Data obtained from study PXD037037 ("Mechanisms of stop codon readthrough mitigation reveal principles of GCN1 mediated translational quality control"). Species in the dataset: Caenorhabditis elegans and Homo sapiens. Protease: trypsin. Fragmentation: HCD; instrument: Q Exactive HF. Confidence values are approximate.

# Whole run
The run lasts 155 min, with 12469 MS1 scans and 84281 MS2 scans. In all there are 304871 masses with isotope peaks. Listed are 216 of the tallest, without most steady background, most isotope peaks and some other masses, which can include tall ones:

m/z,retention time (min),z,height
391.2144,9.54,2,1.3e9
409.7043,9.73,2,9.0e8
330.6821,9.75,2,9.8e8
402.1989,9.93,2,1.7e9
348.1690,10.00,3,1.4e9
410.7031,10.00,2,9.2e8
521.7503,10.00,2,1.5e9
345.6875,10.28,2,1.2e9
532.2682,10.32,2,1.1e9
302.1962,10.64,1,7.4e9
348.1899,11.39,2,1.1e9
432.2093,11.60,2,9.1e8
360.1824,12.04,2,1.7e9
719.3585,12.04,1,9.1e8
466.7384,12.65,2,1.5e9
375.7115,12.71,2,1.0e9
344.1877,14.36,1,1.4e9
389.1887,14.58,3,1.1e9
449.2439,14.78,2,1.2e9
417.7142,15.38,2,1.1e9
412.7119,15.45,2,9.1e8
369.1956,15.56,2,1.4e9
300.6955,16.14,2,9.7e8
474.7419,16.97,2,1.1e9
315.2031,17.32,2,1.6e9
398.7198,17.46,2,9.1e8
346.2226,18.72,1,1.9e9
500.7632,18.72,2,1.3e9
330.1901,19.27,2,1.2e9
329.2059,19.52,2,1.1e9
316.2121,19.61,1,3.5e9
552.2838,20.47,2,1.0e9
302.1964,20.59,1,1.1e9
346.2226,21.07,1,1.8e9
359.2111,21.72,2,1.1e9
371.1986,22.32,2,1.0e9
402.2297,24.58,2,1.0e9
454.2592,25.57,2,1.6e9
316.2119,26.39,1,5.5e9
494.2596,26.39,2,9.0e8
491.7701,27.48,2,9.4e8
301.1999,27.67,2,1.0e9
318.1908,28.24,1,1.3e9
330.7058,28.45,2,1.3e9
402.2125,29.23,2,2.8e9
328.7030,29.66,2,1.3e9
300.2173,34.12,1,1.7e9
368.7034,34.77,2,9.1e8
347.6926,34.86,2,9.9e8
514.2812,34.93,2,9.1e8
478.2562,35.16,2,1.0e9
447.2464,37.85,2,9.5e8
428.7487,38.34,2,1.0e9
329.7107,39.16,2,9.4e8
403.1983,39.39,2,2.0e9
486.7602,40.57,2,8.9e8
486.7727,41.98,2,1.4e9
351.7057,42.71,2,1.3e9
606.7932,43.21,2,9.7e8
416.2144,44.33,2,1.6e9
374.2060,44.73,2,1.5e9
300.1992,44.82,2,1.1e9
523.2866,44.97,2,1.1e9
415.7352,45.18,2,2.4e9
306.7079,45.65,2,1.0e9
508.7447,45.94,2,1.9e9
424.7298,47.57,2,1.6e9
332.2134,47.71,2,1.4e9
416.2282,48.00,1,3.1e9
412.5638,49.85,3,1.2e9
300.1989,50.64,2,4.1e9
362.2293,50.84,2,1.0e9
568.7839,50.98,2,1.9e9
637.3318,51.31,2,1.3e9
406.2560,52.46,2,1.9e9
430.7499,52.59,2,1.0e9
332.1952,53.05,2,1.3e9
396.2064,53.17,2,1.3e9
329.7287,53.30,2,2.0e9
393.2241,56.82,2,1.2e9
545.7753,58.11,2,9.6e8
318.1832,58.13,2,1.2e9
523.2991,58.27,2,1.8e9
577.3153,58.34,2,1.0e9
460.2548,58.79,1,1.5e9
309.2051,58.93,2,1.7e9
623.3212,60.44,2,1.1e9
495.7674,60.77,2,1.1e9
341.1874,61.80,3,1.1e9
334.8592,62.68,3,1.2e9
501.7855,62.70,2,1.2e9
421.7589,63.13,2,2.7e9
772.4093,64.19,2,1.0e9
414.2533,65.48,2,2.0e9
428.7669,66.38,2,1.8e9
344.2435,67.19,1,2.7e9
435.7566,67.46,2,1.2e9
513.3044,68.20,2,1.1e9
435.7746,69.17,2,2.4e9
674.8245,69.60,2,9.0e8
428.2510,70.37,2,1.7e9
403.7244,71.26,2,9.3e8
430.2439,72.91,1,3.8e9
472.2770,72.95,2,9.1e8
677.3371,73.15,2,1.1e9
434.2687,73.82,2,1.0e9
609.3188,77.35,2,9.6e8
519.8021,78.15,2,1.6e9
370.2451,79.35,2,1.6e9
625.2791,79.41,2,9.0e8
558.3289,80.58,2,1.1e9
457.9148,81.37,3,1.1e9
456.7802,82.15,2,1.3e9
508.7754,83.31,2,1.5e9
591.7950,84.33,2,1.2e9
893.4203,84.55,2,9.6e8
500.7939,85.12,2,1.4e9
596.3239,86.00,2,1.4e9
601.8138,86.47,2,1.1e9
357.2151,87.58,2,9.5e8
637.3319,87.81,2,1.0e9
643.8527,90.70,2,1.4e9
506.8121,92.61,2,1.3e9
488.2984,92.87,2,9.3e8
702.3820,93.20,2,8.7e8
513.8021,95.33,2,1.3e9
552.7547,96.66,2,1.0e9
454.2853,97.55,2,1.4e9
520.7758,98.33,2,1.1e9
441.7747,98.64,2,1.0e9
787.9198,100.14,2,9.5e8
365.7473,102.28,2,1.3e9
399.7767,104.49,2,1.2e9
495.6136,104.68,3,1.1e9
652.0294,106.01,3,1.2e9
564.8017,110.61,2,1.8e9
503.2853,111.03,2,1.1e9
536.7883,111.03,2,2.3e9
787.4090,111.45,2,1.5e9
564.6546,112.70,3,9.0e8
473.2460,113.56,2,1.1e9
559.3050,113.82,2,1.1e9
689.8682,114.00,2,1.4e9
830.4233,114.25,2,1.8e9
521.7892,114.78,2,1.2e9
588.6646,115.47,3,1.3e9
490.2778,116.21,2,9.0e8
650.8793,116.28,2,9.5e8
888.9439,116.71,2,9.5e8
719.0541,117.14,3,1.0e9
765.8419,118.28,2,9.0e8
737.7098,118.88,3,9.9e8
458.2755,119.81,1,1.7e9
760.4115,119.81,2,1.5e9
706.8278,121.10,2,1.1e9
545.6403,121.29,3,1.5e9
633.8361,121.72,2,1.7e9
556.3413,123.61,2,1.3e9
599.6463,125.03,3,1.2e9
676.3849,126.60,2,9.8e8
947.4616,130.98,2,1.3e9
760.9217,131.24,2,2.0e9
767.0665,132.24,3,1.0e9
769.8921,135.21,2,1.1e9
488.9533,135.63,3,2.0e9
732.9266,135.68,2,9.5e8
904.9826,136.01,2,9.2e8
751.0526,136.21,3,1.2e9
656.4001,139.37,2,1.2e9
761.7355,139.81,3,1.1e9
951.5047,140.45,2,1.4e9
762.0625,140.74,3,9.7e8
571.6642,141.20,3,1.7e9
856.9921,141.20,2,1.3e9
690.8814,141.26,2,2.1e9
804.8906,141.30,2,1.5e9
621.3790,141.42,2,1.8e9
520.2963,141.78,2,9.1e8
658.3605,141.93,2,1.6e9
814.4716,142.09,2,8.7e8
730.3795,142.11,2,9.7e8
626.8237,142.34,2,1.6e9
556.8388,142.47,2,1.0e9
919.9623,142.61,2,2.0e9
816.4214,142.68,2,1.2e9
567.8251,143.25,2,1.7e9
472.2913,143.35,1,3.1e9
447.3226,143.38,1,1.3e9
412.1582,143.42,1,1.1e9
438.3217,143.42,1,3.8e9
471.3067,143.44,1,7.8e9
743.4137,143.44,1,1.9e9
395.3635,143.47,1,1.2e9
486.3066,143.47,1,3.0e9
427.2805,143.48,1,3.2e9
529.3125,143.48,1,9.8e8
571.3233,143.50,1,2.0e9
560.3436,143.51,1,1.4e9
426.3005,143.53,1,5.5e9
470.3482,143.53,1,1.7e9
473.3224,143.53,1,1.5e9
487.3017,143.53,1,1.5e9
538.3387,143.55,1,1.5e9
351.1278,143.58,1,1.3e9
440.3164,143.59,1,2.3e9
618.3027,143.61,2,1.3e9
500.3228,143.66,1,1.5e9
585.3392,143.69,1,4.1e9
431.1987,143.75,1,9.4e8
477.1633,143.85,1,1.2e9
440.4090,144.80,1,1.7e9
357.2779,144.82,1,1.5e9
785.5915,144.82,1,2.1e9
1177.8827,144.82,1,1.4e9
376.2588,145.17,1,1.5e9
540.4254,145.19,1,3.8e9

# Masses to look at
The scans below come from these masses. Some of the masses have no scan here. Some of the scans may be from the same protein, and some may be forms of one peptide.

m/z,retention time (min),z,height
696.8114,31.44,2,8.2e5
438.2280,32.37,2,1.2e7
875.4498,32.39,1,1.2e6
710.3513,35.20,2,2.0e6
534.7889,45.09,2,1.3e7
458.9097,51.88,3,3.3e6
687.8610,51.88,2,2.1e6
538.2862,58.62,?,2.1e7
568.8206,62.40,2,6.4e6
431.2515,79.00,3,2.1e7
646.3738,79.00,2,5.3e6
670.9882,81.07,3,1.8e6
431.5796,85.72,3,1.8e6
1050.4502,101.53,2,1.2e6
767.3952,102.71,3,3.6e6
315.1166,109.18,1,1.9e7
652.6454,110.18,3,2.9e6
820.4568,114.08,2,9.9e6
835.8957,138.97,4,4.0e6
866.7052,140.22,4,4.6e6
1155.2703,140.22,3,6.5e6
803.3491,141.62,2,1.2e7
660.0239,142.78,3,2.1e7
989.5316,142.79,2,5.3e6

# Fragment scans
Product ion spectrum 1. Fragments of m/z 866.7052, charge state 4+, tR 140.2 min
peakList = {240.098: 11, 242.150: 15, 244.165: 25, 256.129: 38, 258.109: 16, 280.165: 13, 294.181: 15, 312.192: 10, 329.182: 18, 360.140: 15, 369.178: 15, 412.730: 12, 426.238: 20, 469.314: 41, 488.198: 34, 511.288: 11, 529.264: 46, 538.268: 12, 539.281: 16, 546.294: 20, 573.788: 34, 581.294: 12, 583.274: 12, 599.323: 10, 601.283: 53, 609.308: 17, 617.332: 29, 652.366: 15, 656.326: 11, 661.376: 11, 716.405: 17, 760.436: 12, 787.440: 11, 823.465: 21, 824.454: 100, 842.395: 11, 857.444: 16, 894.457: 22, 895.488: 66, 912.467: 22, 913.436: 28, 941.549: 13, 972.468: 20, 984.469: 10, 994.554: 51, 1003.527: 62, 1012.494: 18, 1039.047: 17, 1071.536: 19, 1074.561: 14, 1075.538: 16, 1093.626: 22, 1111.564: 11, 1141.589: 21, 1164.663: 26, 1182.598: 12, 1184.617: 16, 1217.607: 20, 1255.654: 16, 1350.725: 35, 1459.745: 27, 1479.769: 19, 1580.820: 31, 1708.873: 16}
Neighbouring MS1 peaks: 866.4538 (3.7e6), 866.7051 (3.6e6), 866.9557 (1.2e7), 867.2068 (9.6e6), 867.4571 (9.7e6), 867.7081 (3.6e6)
Labelled peaks: y2 = 244.17; y4 = 469.31; y7 = 824.45; y7++ = 412.73; y8 = 895.49; y9 = 994.55; y10 = 1093.63; y11 = 1164.66; y13 = 1350.73; y14 = 1479.77; y15 = 1580.82; y16 = 1708.87; y19++ = 1003.53; y20++ = 1039.05; y21++ = 1074.56; b3 = 360.14; b4 = 488.20; b5 = 601.28; b8 = 912.47; b9 = 1075.54; b11 = 1217.61; b5-H2O = 583.27; b8-H2O = 894.46; internal EQ-H2O = 240.10; internal QI = 242.15; internal EQ = 258.11; internal PLT-H2O = 294.18; internal PLT = 312.19; internal TVQ = 329.18; internal PTVQ = 426.24; internal PLTYA = 546.29; internal PEEPK = 581.29; internal PLTYAA = 617.33; internal PTVQTE = 656.33
Best hit: TEEQIPLTYAAVAAPTVQTEGEAVVAPEEPKPK (firm, 99%)

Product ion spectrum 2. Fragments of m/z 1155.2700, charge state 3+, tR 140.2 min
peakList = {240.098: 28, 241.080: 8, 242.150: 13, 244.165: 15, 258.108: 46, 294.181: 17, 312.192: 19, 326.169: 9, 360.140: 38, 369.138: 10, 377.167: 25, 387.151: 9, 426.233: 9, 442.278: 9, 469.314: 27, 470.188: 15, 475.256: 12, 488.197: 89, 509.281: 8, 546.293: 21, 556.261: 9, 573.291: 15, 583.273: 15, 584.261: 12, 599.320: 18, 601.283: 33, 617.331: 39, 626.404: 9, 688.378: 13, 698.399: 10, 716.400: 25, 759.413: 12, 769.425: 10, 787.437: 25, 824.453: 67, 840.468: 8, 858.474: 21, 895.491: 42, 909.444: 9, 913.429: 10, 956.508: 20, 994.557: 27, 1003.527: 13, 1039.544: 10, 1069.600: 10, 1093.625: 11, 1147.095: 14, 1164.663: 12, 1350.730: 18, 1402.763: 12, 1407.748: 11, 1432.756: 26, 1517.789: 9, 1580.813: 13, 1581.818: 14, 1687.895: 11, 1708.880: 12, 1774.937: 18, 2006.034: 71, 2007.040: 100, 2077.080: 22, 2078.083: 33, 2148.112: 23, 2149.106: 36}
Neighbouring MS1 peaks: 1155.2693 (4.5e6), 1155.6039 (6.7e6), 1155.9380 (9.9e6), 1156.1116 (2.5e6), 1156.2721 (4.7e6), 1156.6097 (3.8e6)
The same neutral mass as scan 1, at another charge and at about the same time. Shared peaks include scan 1's y8, y9, y10, y11, y13, y15, y16 and y19++.
Labelled peaks: y2 = 244.17; y4 = 469.31; y7 = 824.45; y8 = 895.49; y9 = 994.56; y10 = 1093.63; y11 = 1164.66; y13 = 1350.73; y15 = 1580.81; y16 = 1708.88; y19 = 2006.03; y19++ = 1003.53; y20 = 2077.08; y21 = 2148.11; b3 = 360.14; b4 = 488.20; b5 = 601.28; b4-H2O = 470.19; b5-H2O = 583.27; b5-NH3 = 584.26; a5 = 573.29; internal EQ-H2O = 240.10; internal QI = 242.15; internal EQ = 258.11; internal PLT-H2O = 294.18; internal PLT = 312.19; internal EEQ-H2O = 369.14; internal EEQ = 387.15; internal PTVQ = 426.23; internal PLTY = 475.26; internal PLTYA = 546.29; internal PLTYAA = 617.33; y15 isotope = 1581.82; y19 isotope = 2007.04; y20 isotope = 2078.08; y21 isotope = 2149.11
Best hit: TEEQIPLTYAAVAAPTVQTEGEAVVAPEEPKPK (firm, 99%)

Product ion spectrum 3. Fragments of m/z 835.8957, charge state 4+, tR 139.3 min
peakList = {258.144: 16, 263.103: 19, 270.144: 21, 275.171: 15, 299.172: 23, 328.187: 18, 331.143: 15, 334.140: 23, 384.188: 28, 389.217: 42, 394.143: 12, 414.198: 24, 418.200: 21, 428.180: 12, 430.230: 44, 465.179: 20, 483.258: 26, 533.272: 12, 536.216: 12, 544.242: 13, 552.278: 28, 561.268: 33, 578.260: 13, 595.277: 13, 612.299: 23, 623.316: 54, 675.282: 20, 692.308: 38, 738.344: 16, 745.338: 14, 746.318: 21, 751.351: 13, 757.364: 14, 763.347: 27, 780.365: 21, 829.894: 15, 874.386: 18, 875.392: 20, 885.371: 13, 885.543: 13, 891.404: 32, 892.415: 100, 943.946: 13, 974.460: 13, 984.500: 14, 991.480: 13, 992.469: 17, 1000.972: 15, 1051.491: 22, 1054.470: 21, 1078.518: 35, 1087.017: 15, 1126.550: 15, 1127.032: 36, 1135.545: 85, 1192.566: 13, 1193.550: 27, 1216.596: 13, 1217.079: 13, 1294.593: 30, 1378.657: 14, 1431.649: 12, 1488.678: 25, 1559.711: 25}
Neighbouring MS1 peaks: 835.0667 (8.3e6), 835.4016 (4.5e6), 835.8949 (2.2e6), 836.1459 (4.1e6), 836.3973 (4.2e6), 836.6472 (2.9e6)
Labelled peaks: no ion series assigned
Best hit: none found

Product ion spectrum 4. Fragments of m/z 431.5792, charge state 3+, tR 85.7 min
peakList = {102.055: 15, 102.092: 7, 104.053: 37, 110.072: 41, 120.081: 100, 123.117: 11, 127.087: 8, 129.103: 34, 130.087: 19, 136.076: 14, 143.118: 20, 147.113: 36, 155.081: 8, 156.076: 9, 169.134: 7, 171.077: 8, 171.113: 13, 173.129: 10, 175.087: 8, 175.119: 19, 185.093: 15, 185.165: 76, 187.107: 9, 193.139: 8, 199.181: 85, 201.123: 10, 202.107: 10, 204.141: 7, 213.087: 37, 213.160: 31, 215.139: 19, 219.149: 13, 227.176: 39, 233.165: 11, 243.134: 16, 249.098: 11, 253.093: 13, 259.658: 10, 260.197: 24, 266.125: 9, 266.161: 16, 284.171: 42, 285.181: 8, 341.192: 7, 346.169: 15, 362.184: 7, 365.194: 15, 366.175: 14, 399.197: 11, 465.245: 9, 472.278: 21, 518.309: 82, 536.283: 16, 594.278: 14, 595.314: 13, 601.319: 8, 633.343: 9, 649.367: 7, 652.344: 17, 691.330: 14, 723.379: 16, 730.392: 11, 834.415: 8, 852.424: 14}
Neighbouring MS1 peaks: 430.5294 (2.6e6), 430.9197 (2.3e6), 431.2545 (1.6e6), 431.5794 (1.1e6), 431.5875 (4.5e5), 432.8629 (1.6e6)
Labelled peaks: y1 = 147.11; y2 = 260.20; y4 = 472.28; b3 = 366.18; b4 = 465.25; b5 = 536.28; b6 = 649.37; y1-H2O = 129.10; y1-NH3 = 130.09; a2 = 201.12; imm(H) = 110.07
Best hit: LN[Deamidated]HVAIATPDLK (good, 85%); else another sequence or form (speculative, 15%)

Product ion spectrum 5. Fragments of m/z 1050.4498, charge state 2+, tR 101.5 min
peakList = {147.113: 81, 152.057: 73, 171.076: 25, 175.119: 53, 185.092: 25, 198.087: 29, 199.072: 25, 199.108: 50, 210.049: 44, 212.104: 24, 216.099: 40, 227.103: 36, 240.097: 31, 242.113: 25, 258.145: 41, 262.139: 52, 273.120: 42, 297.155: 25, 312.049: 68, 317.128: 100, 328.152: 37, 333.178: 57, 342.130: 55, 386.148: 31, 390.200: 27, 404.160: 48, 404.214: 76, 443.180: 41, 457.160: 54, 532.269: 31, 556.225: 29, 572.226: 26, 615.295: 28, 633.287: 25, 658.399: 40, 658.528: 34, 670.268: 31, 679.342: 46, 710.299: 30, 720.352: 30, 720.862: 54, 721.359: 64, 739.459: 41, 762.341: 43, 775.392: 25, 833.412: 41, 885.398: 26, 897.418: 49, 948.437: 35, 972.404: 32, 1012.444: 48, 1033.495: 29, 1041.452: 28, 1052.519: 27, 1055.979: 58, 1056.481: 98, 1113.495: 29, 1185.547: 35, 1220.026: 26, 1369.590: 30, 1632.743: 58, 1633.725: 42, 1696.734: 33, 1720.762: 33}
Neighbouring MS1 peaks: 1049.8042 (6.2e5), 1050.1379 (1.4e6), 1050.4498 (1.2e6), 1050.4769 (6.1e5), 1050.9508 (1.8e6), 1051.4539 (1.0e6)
Labelled peaks: y1 = 147.11; y2 = 262.14; y3 = 333.18; y4 = 404.21; y5 = 532.27; y6 = 679.34; y8 = 897.42; y9 = 1012.44; y12 = 1369.59; y15 = 1696.73; b3 = 317.13; b4 = 404.16; y8-CH4SO = 833.41; y9-CH4SO = 948.44; y15-CH4SO = 1632.74; b4-H2O = 386.15; precursor-H2O++ = 1041.45; internal GQS = 273.12; internal PTE = 328.15; internal PTED = 443.18
Best hit: MGQSPTEDELDAM[Oxidation]FQAADK (firm, 99%)

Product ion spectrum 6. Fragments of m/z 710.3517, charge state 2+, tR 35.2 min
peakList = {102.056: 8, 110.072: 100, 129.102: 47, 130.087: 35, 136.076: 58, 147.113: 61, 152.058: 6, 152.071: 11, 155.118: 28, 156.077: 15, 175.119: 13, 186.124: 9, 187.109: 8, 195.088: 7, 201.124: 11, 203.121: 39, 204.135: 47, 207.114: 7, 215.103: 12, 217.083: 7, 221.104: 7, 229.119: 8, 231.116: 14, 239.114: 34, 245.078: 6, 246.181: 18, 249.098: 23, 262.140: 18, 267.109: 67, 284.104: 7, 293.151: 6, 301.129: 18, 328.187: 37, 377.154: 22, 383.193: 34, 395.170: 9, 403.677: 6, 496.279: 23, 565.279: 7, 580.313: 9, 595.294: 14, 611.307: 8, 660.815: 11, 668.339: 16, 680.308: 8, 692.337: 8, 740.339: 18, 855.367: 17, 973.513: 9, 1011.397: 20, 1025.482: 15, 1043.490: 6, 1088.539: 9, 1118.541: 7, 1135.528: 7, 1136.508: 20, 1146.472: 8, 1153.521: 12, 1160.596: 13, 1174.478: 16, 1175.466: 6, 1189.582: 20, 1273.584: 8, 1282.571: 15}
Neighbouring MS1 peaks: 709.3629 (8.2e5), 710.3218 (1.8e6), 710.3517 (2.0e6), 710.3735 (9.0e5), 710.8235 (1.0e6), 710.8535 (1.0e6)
Labelled peaks: y1 = 147.11; y2 = 262.14; y8 = 973.51; y9 = 1088.54; y10 = 1189.58; y10++ = 595.29; y11++ = 660.82; b2 = 231.12; b11 = 1273.58; y1-H2O = 129.10; y1-NH3 = 130.09; a2 = 203.12; imm(E) = 102.06
Best hit: VMTDNAQRLEDK (firm, 99%)
Further peaks fit a co-eluting peptide: HEQGIDC[Carbamidomethyl]GGGYVK (2+), giving y2 = 246.18; b2 = 267.11; b3 = 395.17; y6 = 580.31; y7 = 740.34; y8 = 855.37; b10 = 1011.40; y12 = 1282.57

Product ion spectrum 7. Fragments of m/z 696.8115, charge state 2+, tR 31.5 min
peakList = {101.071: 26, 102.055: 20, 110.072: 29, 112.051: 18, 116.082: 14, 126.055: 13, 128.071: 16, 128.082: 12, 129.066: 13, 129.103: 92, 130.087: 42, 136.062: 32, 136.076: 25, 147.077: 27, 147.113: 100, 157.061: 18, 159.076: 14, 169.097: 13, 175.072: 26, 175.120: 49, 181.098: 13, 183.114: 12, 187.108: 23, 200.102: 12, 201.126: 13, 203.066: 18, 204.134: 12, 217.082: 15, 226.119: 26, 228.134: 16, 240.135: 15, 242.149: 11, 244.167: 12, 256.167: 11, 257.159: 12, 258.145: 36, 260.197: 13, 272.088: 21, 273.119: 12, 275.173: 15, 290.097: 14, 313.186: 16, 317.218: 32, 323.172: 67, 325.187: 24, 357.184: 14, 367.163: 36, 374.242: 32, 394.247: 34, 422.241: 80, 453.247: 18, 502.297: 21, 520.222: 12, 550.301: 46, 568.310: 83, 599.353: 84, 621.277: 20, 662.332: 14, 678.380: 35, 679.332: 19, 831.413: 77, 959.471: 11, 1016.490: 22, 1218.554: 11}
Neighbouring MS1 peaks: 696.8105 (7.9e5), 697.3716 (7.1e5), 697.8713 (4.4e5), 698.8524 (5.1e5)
Labelled peaks: y1 = 147.11; y4 = 520.22; y5 = 621.28; y7 = 831.41; y9 = 959.47; y10 = 1016.49; y12 = 1218.55; b2 = 175.07; b3 = 290.10; y1-H2O = 129.10; y1-NH3 = 130.09; y2-H2O = 258.15; b2-H2O = 157.06; b3-H2O = 272.09; a2 = 147.08; internal GAP = 226.12; internal SGGA = 273.12; imm(E) = 102.06
Best hit: SSDSGGAPLTEDEK (firm, 99%)

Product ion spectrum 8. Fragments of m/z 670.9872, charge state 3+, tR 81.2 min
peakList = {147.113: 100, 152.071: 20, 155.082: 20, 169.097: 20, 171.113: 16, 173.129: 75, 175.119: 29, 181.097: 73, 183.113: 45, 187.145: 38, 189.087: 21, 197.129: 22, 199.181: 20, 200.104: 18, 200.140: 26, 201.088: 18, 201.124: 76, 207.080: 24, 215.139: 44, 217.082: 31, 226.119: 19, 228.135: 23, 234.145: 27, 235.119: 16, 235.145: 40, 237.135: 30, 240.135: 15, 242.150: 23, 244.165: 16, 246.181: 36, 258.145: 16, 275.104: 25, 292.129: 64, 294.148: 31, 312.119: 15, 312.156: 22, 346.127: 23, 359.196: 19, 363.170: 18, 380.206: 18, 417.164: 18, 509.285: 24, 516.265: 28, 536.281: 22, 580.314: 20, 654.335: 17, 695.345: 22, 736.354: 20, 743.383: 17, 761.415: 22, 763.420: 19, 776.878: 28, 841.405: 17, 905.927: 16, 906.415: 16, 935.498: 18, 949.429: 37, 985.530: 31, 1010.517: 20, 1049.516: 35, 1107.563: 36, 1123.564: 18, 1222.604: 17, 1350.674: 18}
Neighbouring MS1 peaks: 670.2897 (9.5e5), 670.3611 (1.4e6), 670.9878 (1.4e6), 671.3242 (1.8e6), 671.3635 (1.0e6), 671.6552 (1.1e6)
Labelled peaks: y1 = 147.11; y2 = 246.18; y10 = 1222.60; y11 = 1350.67; y13++ = 776.88; y14++ = 841.41; y15++ = 905.93; y16++ = 949.43; b2 = 201.12; b2-H2O = 183.11; b3-H2O = 312.16; a2 = 173.13; internal SEE = 346.13; internal SEEA = 417.16
Best hit: ISEEAMQEQAERAEYVK (firm, 99%)

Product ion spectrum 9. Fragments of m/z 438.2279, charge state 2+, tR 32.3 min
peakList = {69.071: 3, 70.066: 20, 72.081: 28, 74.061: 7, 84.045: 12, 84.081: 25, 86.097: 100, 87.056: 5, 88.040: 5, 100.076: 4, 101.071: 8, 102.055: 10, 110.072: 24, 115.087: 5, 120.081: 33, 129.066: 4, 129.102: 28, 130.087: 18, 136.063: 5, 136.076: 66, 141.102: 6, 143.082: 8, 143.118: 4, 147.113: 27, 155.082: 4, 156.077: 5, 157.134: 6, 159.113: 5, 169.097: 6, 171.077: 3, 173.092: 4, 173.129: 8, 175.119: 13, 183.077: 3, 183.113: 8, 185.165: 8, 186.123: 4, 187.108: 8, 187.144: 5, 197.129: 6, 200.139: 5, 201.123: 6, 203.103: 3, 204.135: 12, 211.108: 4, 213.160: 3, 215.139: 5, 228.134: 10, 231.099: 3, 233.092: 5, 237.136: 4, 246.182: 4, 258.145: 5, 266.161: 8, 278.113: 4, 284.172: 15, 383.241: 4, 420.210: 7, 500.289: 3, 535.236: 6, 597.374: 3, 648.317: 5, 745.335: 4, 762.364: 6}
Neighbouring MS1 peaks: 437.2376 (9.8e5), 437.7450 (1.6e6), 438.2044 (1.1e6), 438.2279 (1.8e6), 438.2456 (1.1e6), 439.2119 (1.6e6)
Labelled peaks: y1 = 147.11; y2 = 204.14; y4 = 420.21; y5 = 535.24; y6 = 648.32; y7 = 762.36; b2 = 228.13; y1-H2O = 129.10; y1-NH3 = 130.09; y2-H2O = 186.12; y2-NH3 = 187.11; y7-NH3 = 745.34; b2-NH3 = 211.11; a2 = 200.14; imm(E-H2O) = 84.05; imm(K-NH3) = 84.08; imm(L/I) = 86.10; imm(N) = 87.06; imm(D) = 88.04; imm(E) = 102.06
Best hit: INLDSEGK (firm, 99%)

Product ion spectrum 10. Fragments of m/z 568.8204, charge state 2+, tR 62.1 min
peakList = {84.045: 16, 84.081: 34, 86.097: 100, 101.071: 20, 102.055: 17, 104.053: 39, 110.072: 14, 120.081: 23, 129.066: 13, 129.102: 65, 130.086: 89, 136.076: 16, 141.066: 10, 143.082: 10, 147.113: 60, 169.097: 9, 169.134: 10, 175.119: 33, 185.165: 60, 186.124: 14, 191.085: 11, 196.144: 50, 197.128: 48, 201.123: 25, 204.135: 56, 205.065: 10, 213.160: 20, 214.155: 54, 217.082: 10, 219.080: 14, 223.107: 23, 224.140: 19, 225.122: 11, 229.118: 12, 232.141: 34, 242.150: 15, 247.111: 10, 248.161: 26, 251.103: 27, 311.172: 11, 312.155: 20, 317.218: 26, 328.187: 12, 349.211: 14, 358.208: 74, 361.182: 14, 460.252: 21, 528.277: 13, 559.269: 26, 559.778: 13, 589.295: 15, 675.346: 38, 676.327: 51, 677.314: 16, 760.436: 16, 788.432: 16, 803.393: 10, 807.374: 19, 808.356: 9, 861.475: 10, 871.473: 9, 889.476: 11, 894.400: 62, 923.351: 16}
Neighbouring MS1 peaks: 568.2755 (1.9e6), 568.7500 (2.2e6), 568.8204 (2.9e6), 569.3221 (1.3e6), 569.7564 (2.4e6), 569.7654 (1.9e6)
Labelled peaks: y1 = 147.11; y2 = 248.16; y3 = 349.21; b4 = 528.28; b5 = 675.35; b6 = 788.43; b7 = 889.48; y1-H2O = 129.10; y1-NH3 = 130.09; b7-H2O = 871.47; a6 = 760.44; imm(E-H2O) = 84.05; imm(K-NH3) = 84.08; imm(L/I) = 86.10; imm(E) = 102.06; imm(F) = 120.08
Best hit: REELFITTK (firm, 99%)

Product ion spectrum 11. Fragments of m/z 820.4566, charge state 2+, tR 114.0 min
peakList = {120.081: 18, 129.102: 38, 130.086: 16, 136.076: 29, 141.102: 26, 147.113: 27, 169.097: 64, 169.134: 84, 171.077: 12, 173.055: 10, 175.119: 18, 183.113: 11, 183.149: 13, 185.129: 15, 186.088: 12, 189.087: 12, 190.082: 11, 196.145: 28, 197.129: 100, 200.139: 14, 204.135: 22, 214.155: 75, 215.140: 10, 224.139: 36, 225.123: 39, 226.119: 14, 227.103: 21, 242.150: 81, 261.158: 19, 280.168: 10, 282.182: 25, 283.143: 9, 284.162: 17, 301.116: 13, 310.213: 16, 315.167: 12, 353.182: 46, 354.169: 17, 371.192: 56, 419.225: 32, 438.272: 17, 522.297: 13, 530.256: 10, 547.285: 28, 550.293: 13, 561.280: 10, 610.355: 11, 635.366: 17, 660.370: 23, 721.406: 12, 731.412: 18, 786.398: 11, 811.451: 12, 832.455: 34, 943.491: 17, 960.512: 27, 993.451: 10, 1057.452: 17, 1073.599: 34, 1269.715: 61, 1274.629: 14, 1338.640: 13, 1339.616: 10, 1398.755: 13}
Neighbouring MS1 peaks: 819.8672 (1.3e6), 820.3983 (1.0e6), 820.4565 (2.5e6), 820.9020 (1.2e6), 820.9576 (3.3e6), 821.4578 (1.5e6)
Labelled peaks: no ion series assigned
Best hit: none found

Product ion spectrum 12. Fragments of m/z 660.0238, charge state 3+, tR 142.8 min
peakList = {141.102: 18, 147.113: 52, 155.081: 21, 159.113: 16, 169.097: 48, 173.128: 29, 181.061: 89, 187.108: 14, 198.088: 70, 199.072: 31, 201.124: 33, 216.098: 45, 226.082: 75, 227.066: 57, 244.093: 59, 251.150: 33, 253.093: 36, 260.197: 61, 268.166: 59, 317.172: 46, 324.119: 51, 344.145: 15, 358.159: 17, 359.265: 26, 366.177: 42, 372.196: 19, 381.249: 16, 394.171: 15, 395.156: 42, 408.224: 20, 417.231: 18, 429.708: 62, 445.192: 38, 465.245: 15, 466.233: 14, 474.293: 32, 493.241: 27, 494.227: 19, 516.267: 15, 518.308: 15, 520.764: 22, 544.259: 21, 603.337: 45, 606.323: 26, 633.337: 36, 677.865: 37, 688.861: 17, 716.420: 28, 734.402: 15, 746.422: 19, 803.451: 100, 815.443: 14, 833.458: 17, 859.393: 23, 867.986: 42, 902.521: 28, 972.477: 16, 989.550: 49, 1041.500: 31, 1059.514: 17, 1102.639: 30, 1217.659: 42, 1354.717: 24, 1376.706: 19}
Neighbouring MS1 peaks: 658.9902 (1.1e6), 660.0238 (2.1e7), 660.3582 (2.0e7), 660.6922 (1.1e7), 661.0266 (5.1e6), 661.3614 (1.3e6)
Labelled peaks: y1 = 147.11; y2 = 260.20; y3 = 359.27; y4 = 474.29; y5 = 603.34; y6 = 716.42; y7 = 803.45; y8 = 902.52; y9 = 989.55; y10 = 1102.64; y11 = 1217.66; y12 = 1354.72; y12++ = 677.87; y13++ = 734.40; y16++ = 867.99; b2 = 244.09; b2-H2O = 226.08; b2-NH3 = 227.07; b3-NH3 = 324.12; b4-H2O = 394.17; b4-NH3 = 395.16; b5-H2O = 493.24; b5-NH3 = 494.23; b6-H2O = 606.32; b7-H2O++ = 372.20; b8-NH3 = 859.39; b8-H2O++ = 429.71; b9-NH3 = 972.48; b10-NH3 = 1059.51; a2 = 216.10; internal PA-CO = 141.10; internal SV-CO = 159.11; internal PA = 169.10; internal LS-CO = 173.13; internal SV = 187.11; internal LS = 201.12; internal LH = 251.15; internal HD = 253.09; internal PAV = 268.17; internal EDV = 344.15; internal LED = 358.16; internal LHD = 366.18; internal PAVL = 381.25; internal SLED = 445.19; internal VLHD = 465.25; internal PAVLH = 518.31; internal PAVLHD = 633.34
Best hit: QDPAVLHDLSVSLEDVLK (firm, 99%)

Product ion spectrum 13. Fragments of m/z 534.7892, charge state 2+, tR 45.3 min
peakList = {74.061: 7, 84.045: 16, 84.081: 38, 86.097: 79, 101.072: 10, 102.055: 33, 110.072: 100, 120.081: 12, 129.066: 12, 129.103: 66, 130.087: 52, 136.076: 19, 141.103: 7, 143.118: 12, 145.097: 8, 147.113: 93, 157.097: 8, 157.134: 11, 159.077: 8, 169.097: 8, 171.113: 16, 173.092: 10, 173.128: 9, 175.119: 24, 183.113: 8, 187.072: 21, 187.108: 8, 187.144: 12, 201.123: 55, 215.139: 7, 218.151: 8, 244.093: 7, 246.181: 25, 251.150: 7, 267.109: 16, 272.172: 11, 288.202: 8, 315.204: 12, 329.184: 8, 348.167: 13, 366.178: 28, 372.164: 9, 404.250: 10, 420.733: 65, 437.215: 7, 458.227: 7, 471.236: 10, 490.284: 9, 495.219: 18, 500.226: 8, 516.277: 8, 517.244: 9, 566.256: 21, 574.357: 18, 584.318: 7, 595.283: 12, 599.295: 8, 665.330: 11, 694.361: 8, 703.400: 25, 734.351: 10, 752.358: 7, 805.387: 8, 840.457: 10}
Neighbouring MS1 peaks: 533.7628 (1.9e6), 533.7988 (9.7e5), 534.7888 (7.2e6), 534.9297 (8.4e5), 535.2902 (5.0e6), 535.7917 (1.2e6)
Labelled peaks: y1 = 147.11; y2 = 246.18; y4 = 404.25; y6 = 574.36; y7 = 703.40; y8 = 840.46; y8++ = 420.73; b3 = 366.18; b4 = 495.22; b5 = 566.26; b6 = 665.33; b7 = 752.36; y1-H2O = 129.10; y1-NH3 = 130.09; b3-H2O = 348.17; b7-H2O = 734.35; b8-H2O = 805.39; a2 = 201.12; internal AV-CO = 143.12; internal SA = 159.08; internal VS-H2O = 169.10; internal AV = 171.11; internal VS = 187.11; internal IH = 251.15; internal HE = 267.11; internal AVSA = 329.18; internal HEAV = 437.22; imm(E-H2O) = 84.05; imm(K-NH3) = 84.08; imm(L/I) = 86.10; imm(E) = 102.06; imm(H) = 110.07
Best hit: DIHEAVSAVK (firm, 99%)

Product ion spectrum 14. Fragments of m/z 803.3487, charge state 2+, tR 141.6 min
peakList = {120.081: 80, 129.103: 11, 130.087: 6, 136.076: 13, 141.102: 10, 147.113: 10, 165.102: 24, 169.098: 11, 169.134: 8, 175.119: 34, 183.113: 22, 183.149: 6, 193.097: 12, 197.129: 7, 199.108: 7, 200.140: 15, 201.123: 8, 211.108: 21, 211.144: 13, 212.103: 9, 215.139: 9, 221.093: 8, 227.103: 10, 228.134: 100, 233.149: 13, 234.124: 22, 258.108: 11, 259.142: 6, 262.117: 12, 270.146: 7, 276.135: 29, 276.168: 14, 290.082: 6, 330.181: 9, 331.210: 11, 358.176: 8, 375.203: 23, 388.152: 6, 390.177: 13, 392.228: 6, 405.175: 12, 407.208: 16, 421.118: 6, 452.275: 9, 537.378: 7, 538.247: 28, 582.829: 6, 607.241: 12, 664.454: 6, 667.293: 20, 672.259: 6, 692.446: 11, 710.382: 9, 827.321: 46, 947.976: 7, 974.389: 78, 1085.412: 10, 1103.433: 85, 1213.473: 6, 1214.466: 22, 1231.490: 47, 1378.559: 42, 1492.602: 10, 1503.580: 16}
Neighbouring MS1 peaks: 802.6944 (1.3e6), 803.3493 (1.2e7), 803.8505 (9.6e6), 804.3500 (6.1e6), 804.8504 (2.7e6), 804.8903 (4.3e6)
Labelled peaks: y1 = 175.12; y2 = 276.17; y3 = 407.21; y4 = 538.25; y5 = 667.29; y6 = 827.32; y7 = 974.39; y8 = 1103.43; y9 = 1231.49; y10 = 1378.56; y11 = 1492.60; b2 = 228.13; b3 = 375.20; y2-NH3 = 259.14; y3-NH3 = 390.18; y9-H2O = 1213.47; y9-NH3 = 1214.47; y9-H2O++ = 607.24; b2-NH3 = 211.11; b3-NH3 = 358.18; a2 = 200.14; internal NF-CO = 234.12; internal QE = 258.11; internal NF = 262.12; internal FQ = 276.14; internal C[Carbamidomethyl]E = 290.08; internal FQE = 405.18; internal C[Carbamidomethyl]EM = 421.12; imm(F) = 120.08
Best hit: INFQEFC[Carbamidomethyl]EMMTR (firm, 99%)

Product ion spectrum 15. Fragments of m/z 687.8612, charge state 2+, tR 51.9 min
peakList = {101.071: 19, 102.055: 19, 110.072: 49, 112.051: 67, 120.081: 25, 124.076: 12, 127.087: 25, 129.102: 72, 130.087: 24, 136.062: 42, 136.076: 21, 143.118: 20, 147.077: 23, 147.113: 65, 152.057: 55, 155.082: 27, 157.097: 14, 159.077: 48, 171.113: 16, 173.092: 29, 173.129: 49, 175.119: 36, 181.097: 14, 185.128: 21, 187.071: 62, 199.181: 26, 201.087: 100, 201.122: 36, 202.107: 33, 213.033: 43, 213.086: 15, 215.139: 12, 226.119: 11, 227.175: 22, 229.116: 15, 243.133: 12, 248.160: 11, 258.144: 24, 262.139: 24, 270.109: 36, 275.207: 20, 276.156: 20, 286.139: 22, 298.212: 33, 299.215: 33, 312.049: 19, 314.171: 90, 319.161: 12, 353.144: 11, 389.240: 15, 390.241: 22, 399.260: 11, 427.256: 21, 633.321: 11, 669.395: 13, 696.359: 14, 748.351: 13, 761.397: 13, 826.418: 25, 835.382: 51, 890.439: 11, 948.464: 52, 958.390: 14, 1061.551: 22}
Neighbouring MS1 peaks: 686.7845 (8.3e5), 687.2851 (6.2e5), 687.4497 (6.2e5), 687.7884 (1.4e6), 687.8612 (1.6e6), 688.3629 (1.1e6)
Labelled peaks: y1 = 147.11; y2 = 275.21; y5 = 633.32; y6 = 748.35; y7 = 835.38; y8 = 948.46; y9 = 1061.55; b2 = 201.09; b3 = 314.17; b4 = 427.26; y1-H2O = 129.10; y1-NH3 = 130.09; a2 = 173.09; a4 = 399.26; imm(E) = 102.06
Best hit: AELLLSDNEDKK (firm, 99%)

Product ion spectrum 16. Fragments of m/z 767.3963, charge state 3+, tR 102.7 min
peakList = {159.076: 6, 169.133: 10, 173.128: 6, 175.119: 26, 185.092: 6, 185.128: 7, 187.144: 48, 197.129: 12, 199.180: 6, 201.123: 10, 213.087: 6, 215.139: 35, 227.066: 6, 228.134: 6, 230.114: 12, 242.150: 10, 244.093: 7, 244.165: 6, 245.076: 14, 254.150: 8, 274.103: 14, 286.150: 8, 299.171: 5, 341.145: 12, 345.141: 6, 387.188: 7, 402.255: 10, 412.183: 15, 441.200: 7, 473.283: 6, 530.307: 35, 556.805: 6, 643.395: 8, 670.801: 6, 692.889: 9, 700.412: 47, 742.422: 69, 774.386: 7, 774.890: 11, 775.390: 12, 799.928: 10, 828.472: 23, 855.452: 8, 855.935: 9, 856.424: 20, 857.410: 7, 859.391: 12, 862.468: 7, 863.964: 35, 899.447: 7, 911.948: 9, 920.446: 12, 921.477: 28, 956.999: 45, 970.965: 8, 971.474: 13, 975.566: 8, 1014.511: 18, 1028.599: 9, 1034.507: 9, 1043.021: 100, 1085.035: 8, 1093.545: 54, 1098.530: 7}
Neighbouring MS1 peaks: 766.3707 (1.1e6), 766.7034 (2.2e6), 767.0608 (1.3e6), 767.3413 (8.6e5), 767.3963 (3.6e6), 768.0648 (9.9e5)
Labelled peaks: y1 = 175.12; y4 = 473.28; y5 = 530.31; y6 = 643.40; y7 = 700.41; y8 = 828.47; y13++ = 692.89; y14++ = 742.42; y15++ = 799.93; y16++ = 863.96; y17++ = 921.48; y18++ = 957.00; y19++ = 1014.51; y20++ = 1043.02; y21++ = 1093.55; b2 = 215.14; b4 = 387.19; y2-NH3 = 286.15; y16-NH3++ = 855.45; y20-NH3++ = 1034.51; y21-NH3++ = 1085.04; b2-H2O = 197.13; b3-H2O = 254.15; a2 = 187.14; a3 = 244.17; internal TG = 159.08; internal SL-CO = 173.13; internal SL = 201.12; internal VQ = 228.13; internal LQ = 242.15; internal DQ = 244.09; internal TGD = 274.10; internal LQG = 299.17; internal TGDA = 345.14
Best hit: LTGDADQDVREASLQGLGAVQR isolated at M+1 (firm, 99%)

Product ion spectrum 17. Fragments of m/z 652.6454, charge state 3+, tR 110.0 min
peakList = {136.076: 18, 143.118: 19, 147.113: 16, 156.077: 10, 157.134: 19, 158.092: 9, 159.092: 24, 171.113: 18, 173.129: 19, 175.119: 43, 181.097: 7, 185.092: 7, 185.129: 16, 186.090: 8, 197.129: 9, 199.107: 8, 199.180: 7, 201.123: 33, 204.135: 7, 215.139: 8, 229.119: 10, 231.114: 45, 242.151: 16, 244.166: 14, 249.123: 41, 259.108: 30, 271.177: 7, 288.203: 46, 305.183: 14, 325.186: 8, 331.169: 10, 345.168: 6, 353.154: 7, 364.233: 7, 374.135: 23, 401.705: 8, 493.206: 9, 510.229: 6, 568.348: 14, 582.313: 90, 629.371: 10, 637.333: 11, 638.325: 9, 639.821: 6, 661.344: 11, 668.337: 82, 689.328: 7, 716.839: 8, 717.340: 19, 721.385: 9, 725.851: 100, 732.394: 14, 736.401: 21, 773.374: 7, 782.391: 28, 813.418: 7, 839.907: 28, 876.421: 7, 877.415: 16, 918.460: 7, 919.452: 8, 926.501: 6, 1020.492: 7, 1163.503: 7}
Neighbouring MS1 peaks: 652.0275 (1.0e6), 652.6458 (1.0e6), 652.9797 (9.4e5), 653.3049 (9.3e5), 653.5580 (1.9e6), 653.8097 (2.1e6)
Labelled peaks: y1 = 175.12; y2 = 288.20; y9++ = 582.31; y10++ = 639.82; y11++ = 668.34; y12++ = 725.85; y13++ = 782.39; y14++ = 839.91; y1-NH3 = 158.09; y2-NH3 = 271.18; y6-NH3 = 813.42; y7-NH3 = 926.50; y12-H2O++ = 716.84; y12-NH3++ = 717.34; b2-H2O = 259.11; b3-H2O = 374.14; a2 = 249.12; internal DL-CO = 201.12; internal DL = 229.12; internal IQ = 242.15; imm(Y) = 136.08
Best hit: EFDLN[Deamidated]GDGYIQREELR isolated at M+1 (good, 90%)

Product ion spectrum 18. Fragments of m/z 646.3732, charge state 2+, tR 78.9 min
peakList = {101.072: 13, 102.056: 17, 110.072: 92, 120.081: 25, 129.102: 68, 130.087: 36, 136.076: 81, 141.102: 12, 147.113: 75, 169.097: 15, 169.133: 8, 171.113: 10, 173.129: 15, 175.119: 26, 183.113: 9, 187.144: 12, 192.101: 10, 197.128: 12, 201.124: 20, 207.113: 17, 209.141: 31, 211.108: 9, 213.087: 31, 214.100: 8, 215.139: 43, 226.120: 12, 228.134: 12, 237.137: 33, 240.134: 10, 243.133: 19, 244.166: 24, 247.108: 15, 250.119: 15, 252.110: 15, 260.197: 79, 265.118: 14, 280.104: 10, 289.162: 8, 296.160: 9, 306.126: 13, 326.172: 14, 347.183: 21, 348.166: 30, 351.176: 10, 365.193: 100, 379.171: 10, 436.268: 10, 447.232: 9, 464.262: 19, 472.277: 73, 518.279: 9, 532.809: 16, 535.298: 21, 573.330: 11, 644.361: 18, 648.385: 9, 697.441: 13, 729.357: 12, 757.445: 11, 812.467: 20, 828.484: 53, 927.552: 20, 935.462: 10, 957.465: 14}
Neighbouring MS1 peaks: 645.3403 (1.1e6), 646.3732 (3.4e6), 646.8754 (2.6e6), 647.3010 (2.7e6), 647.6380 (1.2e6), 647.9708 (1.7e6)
Compared with scan 4, this peptide measures about 0.98 Da lighter. Recurring here: that scan's y1, y2 and y4. Shifted by that mass: scan 4's b3 to 365.19, b4 to 464.26, b5 to 535.30, b6 to 648.39.
Labelled peaks: y1 = 147.11; y2 = 260.20; y4 = 472.28; y5 = 573.33; y6 = 644.36; y7 = 757.45; y8 = 828.48; y9 = 927.55; y10++ = 532.81; b2 = 228.13; b3 = 365.19; b4 = 464.26; b5 = 535.30; b6 = 648.39; y1-H2O = 129.10; y1-NH3 = 130.09; b2-NH3 = 211.11; b3-H2O = 347.18; b3-NH3 = 348.17; b4-NH3 = 447.23; a4 = 436.27; internal VA = 171.11; internal HV-CO = 209.14; internal PD = 213.09; internal HV = 237.14; internal NH = 252.11; internal PDL = 326.17; internal NHV = 351.18; imm(H) = 110.07
Best hit: LNHVAIATPDLK (firm, 99%)

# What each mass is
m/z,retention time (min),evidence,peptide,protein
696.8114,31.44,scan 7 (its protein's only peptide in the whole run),SSDSGGAPLTEDEK,cwf-19L2 (rests on one peptide)
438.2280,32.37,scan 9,INLDSEGK,stc-1
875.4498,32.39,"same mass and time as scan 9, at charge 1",INLDSEGK,stc-1
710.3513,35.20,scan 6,VMTDNAQRLEDK,dnj-13
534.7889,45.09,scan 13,DIHEAVSAVK,mce-1
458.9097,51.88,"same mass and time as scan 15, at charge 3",AELLLSDNEDKK,zyg-9
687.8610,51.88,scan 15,AELLLSDNEDKK,zyg-9
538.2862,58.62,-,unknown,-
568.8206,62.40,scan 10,REELFITTK,C07D8.6
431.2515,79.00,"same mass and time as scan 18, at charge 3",LNHVAIATPDLK,mce-1
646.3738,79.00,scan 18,LNHVAIATPDLK,mce-1
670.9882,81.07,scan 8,ISEEAMQEQAERAEYVK,coa-7
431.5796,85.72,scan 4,LN[Deamidated]HVAIATPDLK,mce-1
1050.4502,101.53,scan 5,MGQSPTEDELDAM[Oxidation]FQAADK,cal-5
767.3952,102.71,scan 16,LTGDADQDVREASLQGLGAVQR isolated at M+1,zyg-9
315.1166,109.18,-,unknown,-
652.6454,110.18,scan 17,EFDLN[Deamidated]GDGYIQREELR isolated at M+1,cal-5
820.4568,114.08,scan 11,unknown,-
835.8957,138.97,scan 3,unknown,-
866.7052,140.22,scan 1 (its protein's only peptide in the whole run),TEEQIPLTYAAVAAPTVQTEGEAVVAPEEPKPK,cav-1 (rests on one peptide)
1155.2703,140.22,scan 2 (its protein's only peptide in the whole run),TEEQIPLTYAAVAAPTVQTEGEAVVAPEEPKPK,cav-1 (rests on one peptide)
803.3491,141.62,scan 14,INFQEFC[Carbamidomethyl]EMMTR,cal-5
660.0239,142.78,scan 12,QDPAVLHDLSVSLEDVLK,dnj-13
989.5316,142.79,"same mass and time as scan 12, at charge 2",QDPAVLHDLSVSLEDVLK,dnj-13

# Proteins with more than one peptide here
- Scans 4, 13 and 18: 2 peptides of Methylmalonyl-CoA epimerase, mitochondrial (mce-1, G5EEG4). These scans cover residues 35-46 and 115-124 of its 162 residues.
- Scans 5, 14 and 17: 3 peptides of EF-hand domain-containing protein (cal-5, Q18136). These scans cover residues 29-44, 50-68 and 143-154 of its 156 residues.
- Scans 6 and 12: 2 peptides of DnaJ homolog subfamily B member 13 (dnj-13, Q20774). These scans cover residues 155-172 and 184-195 of its 331 residues.
- Scans 15 and 16: 2 peptides of Zygote defective protein 9 (zyg-9, G5EEM5). These scans cover residues 186-207 and 602-613 of its 1415 residues.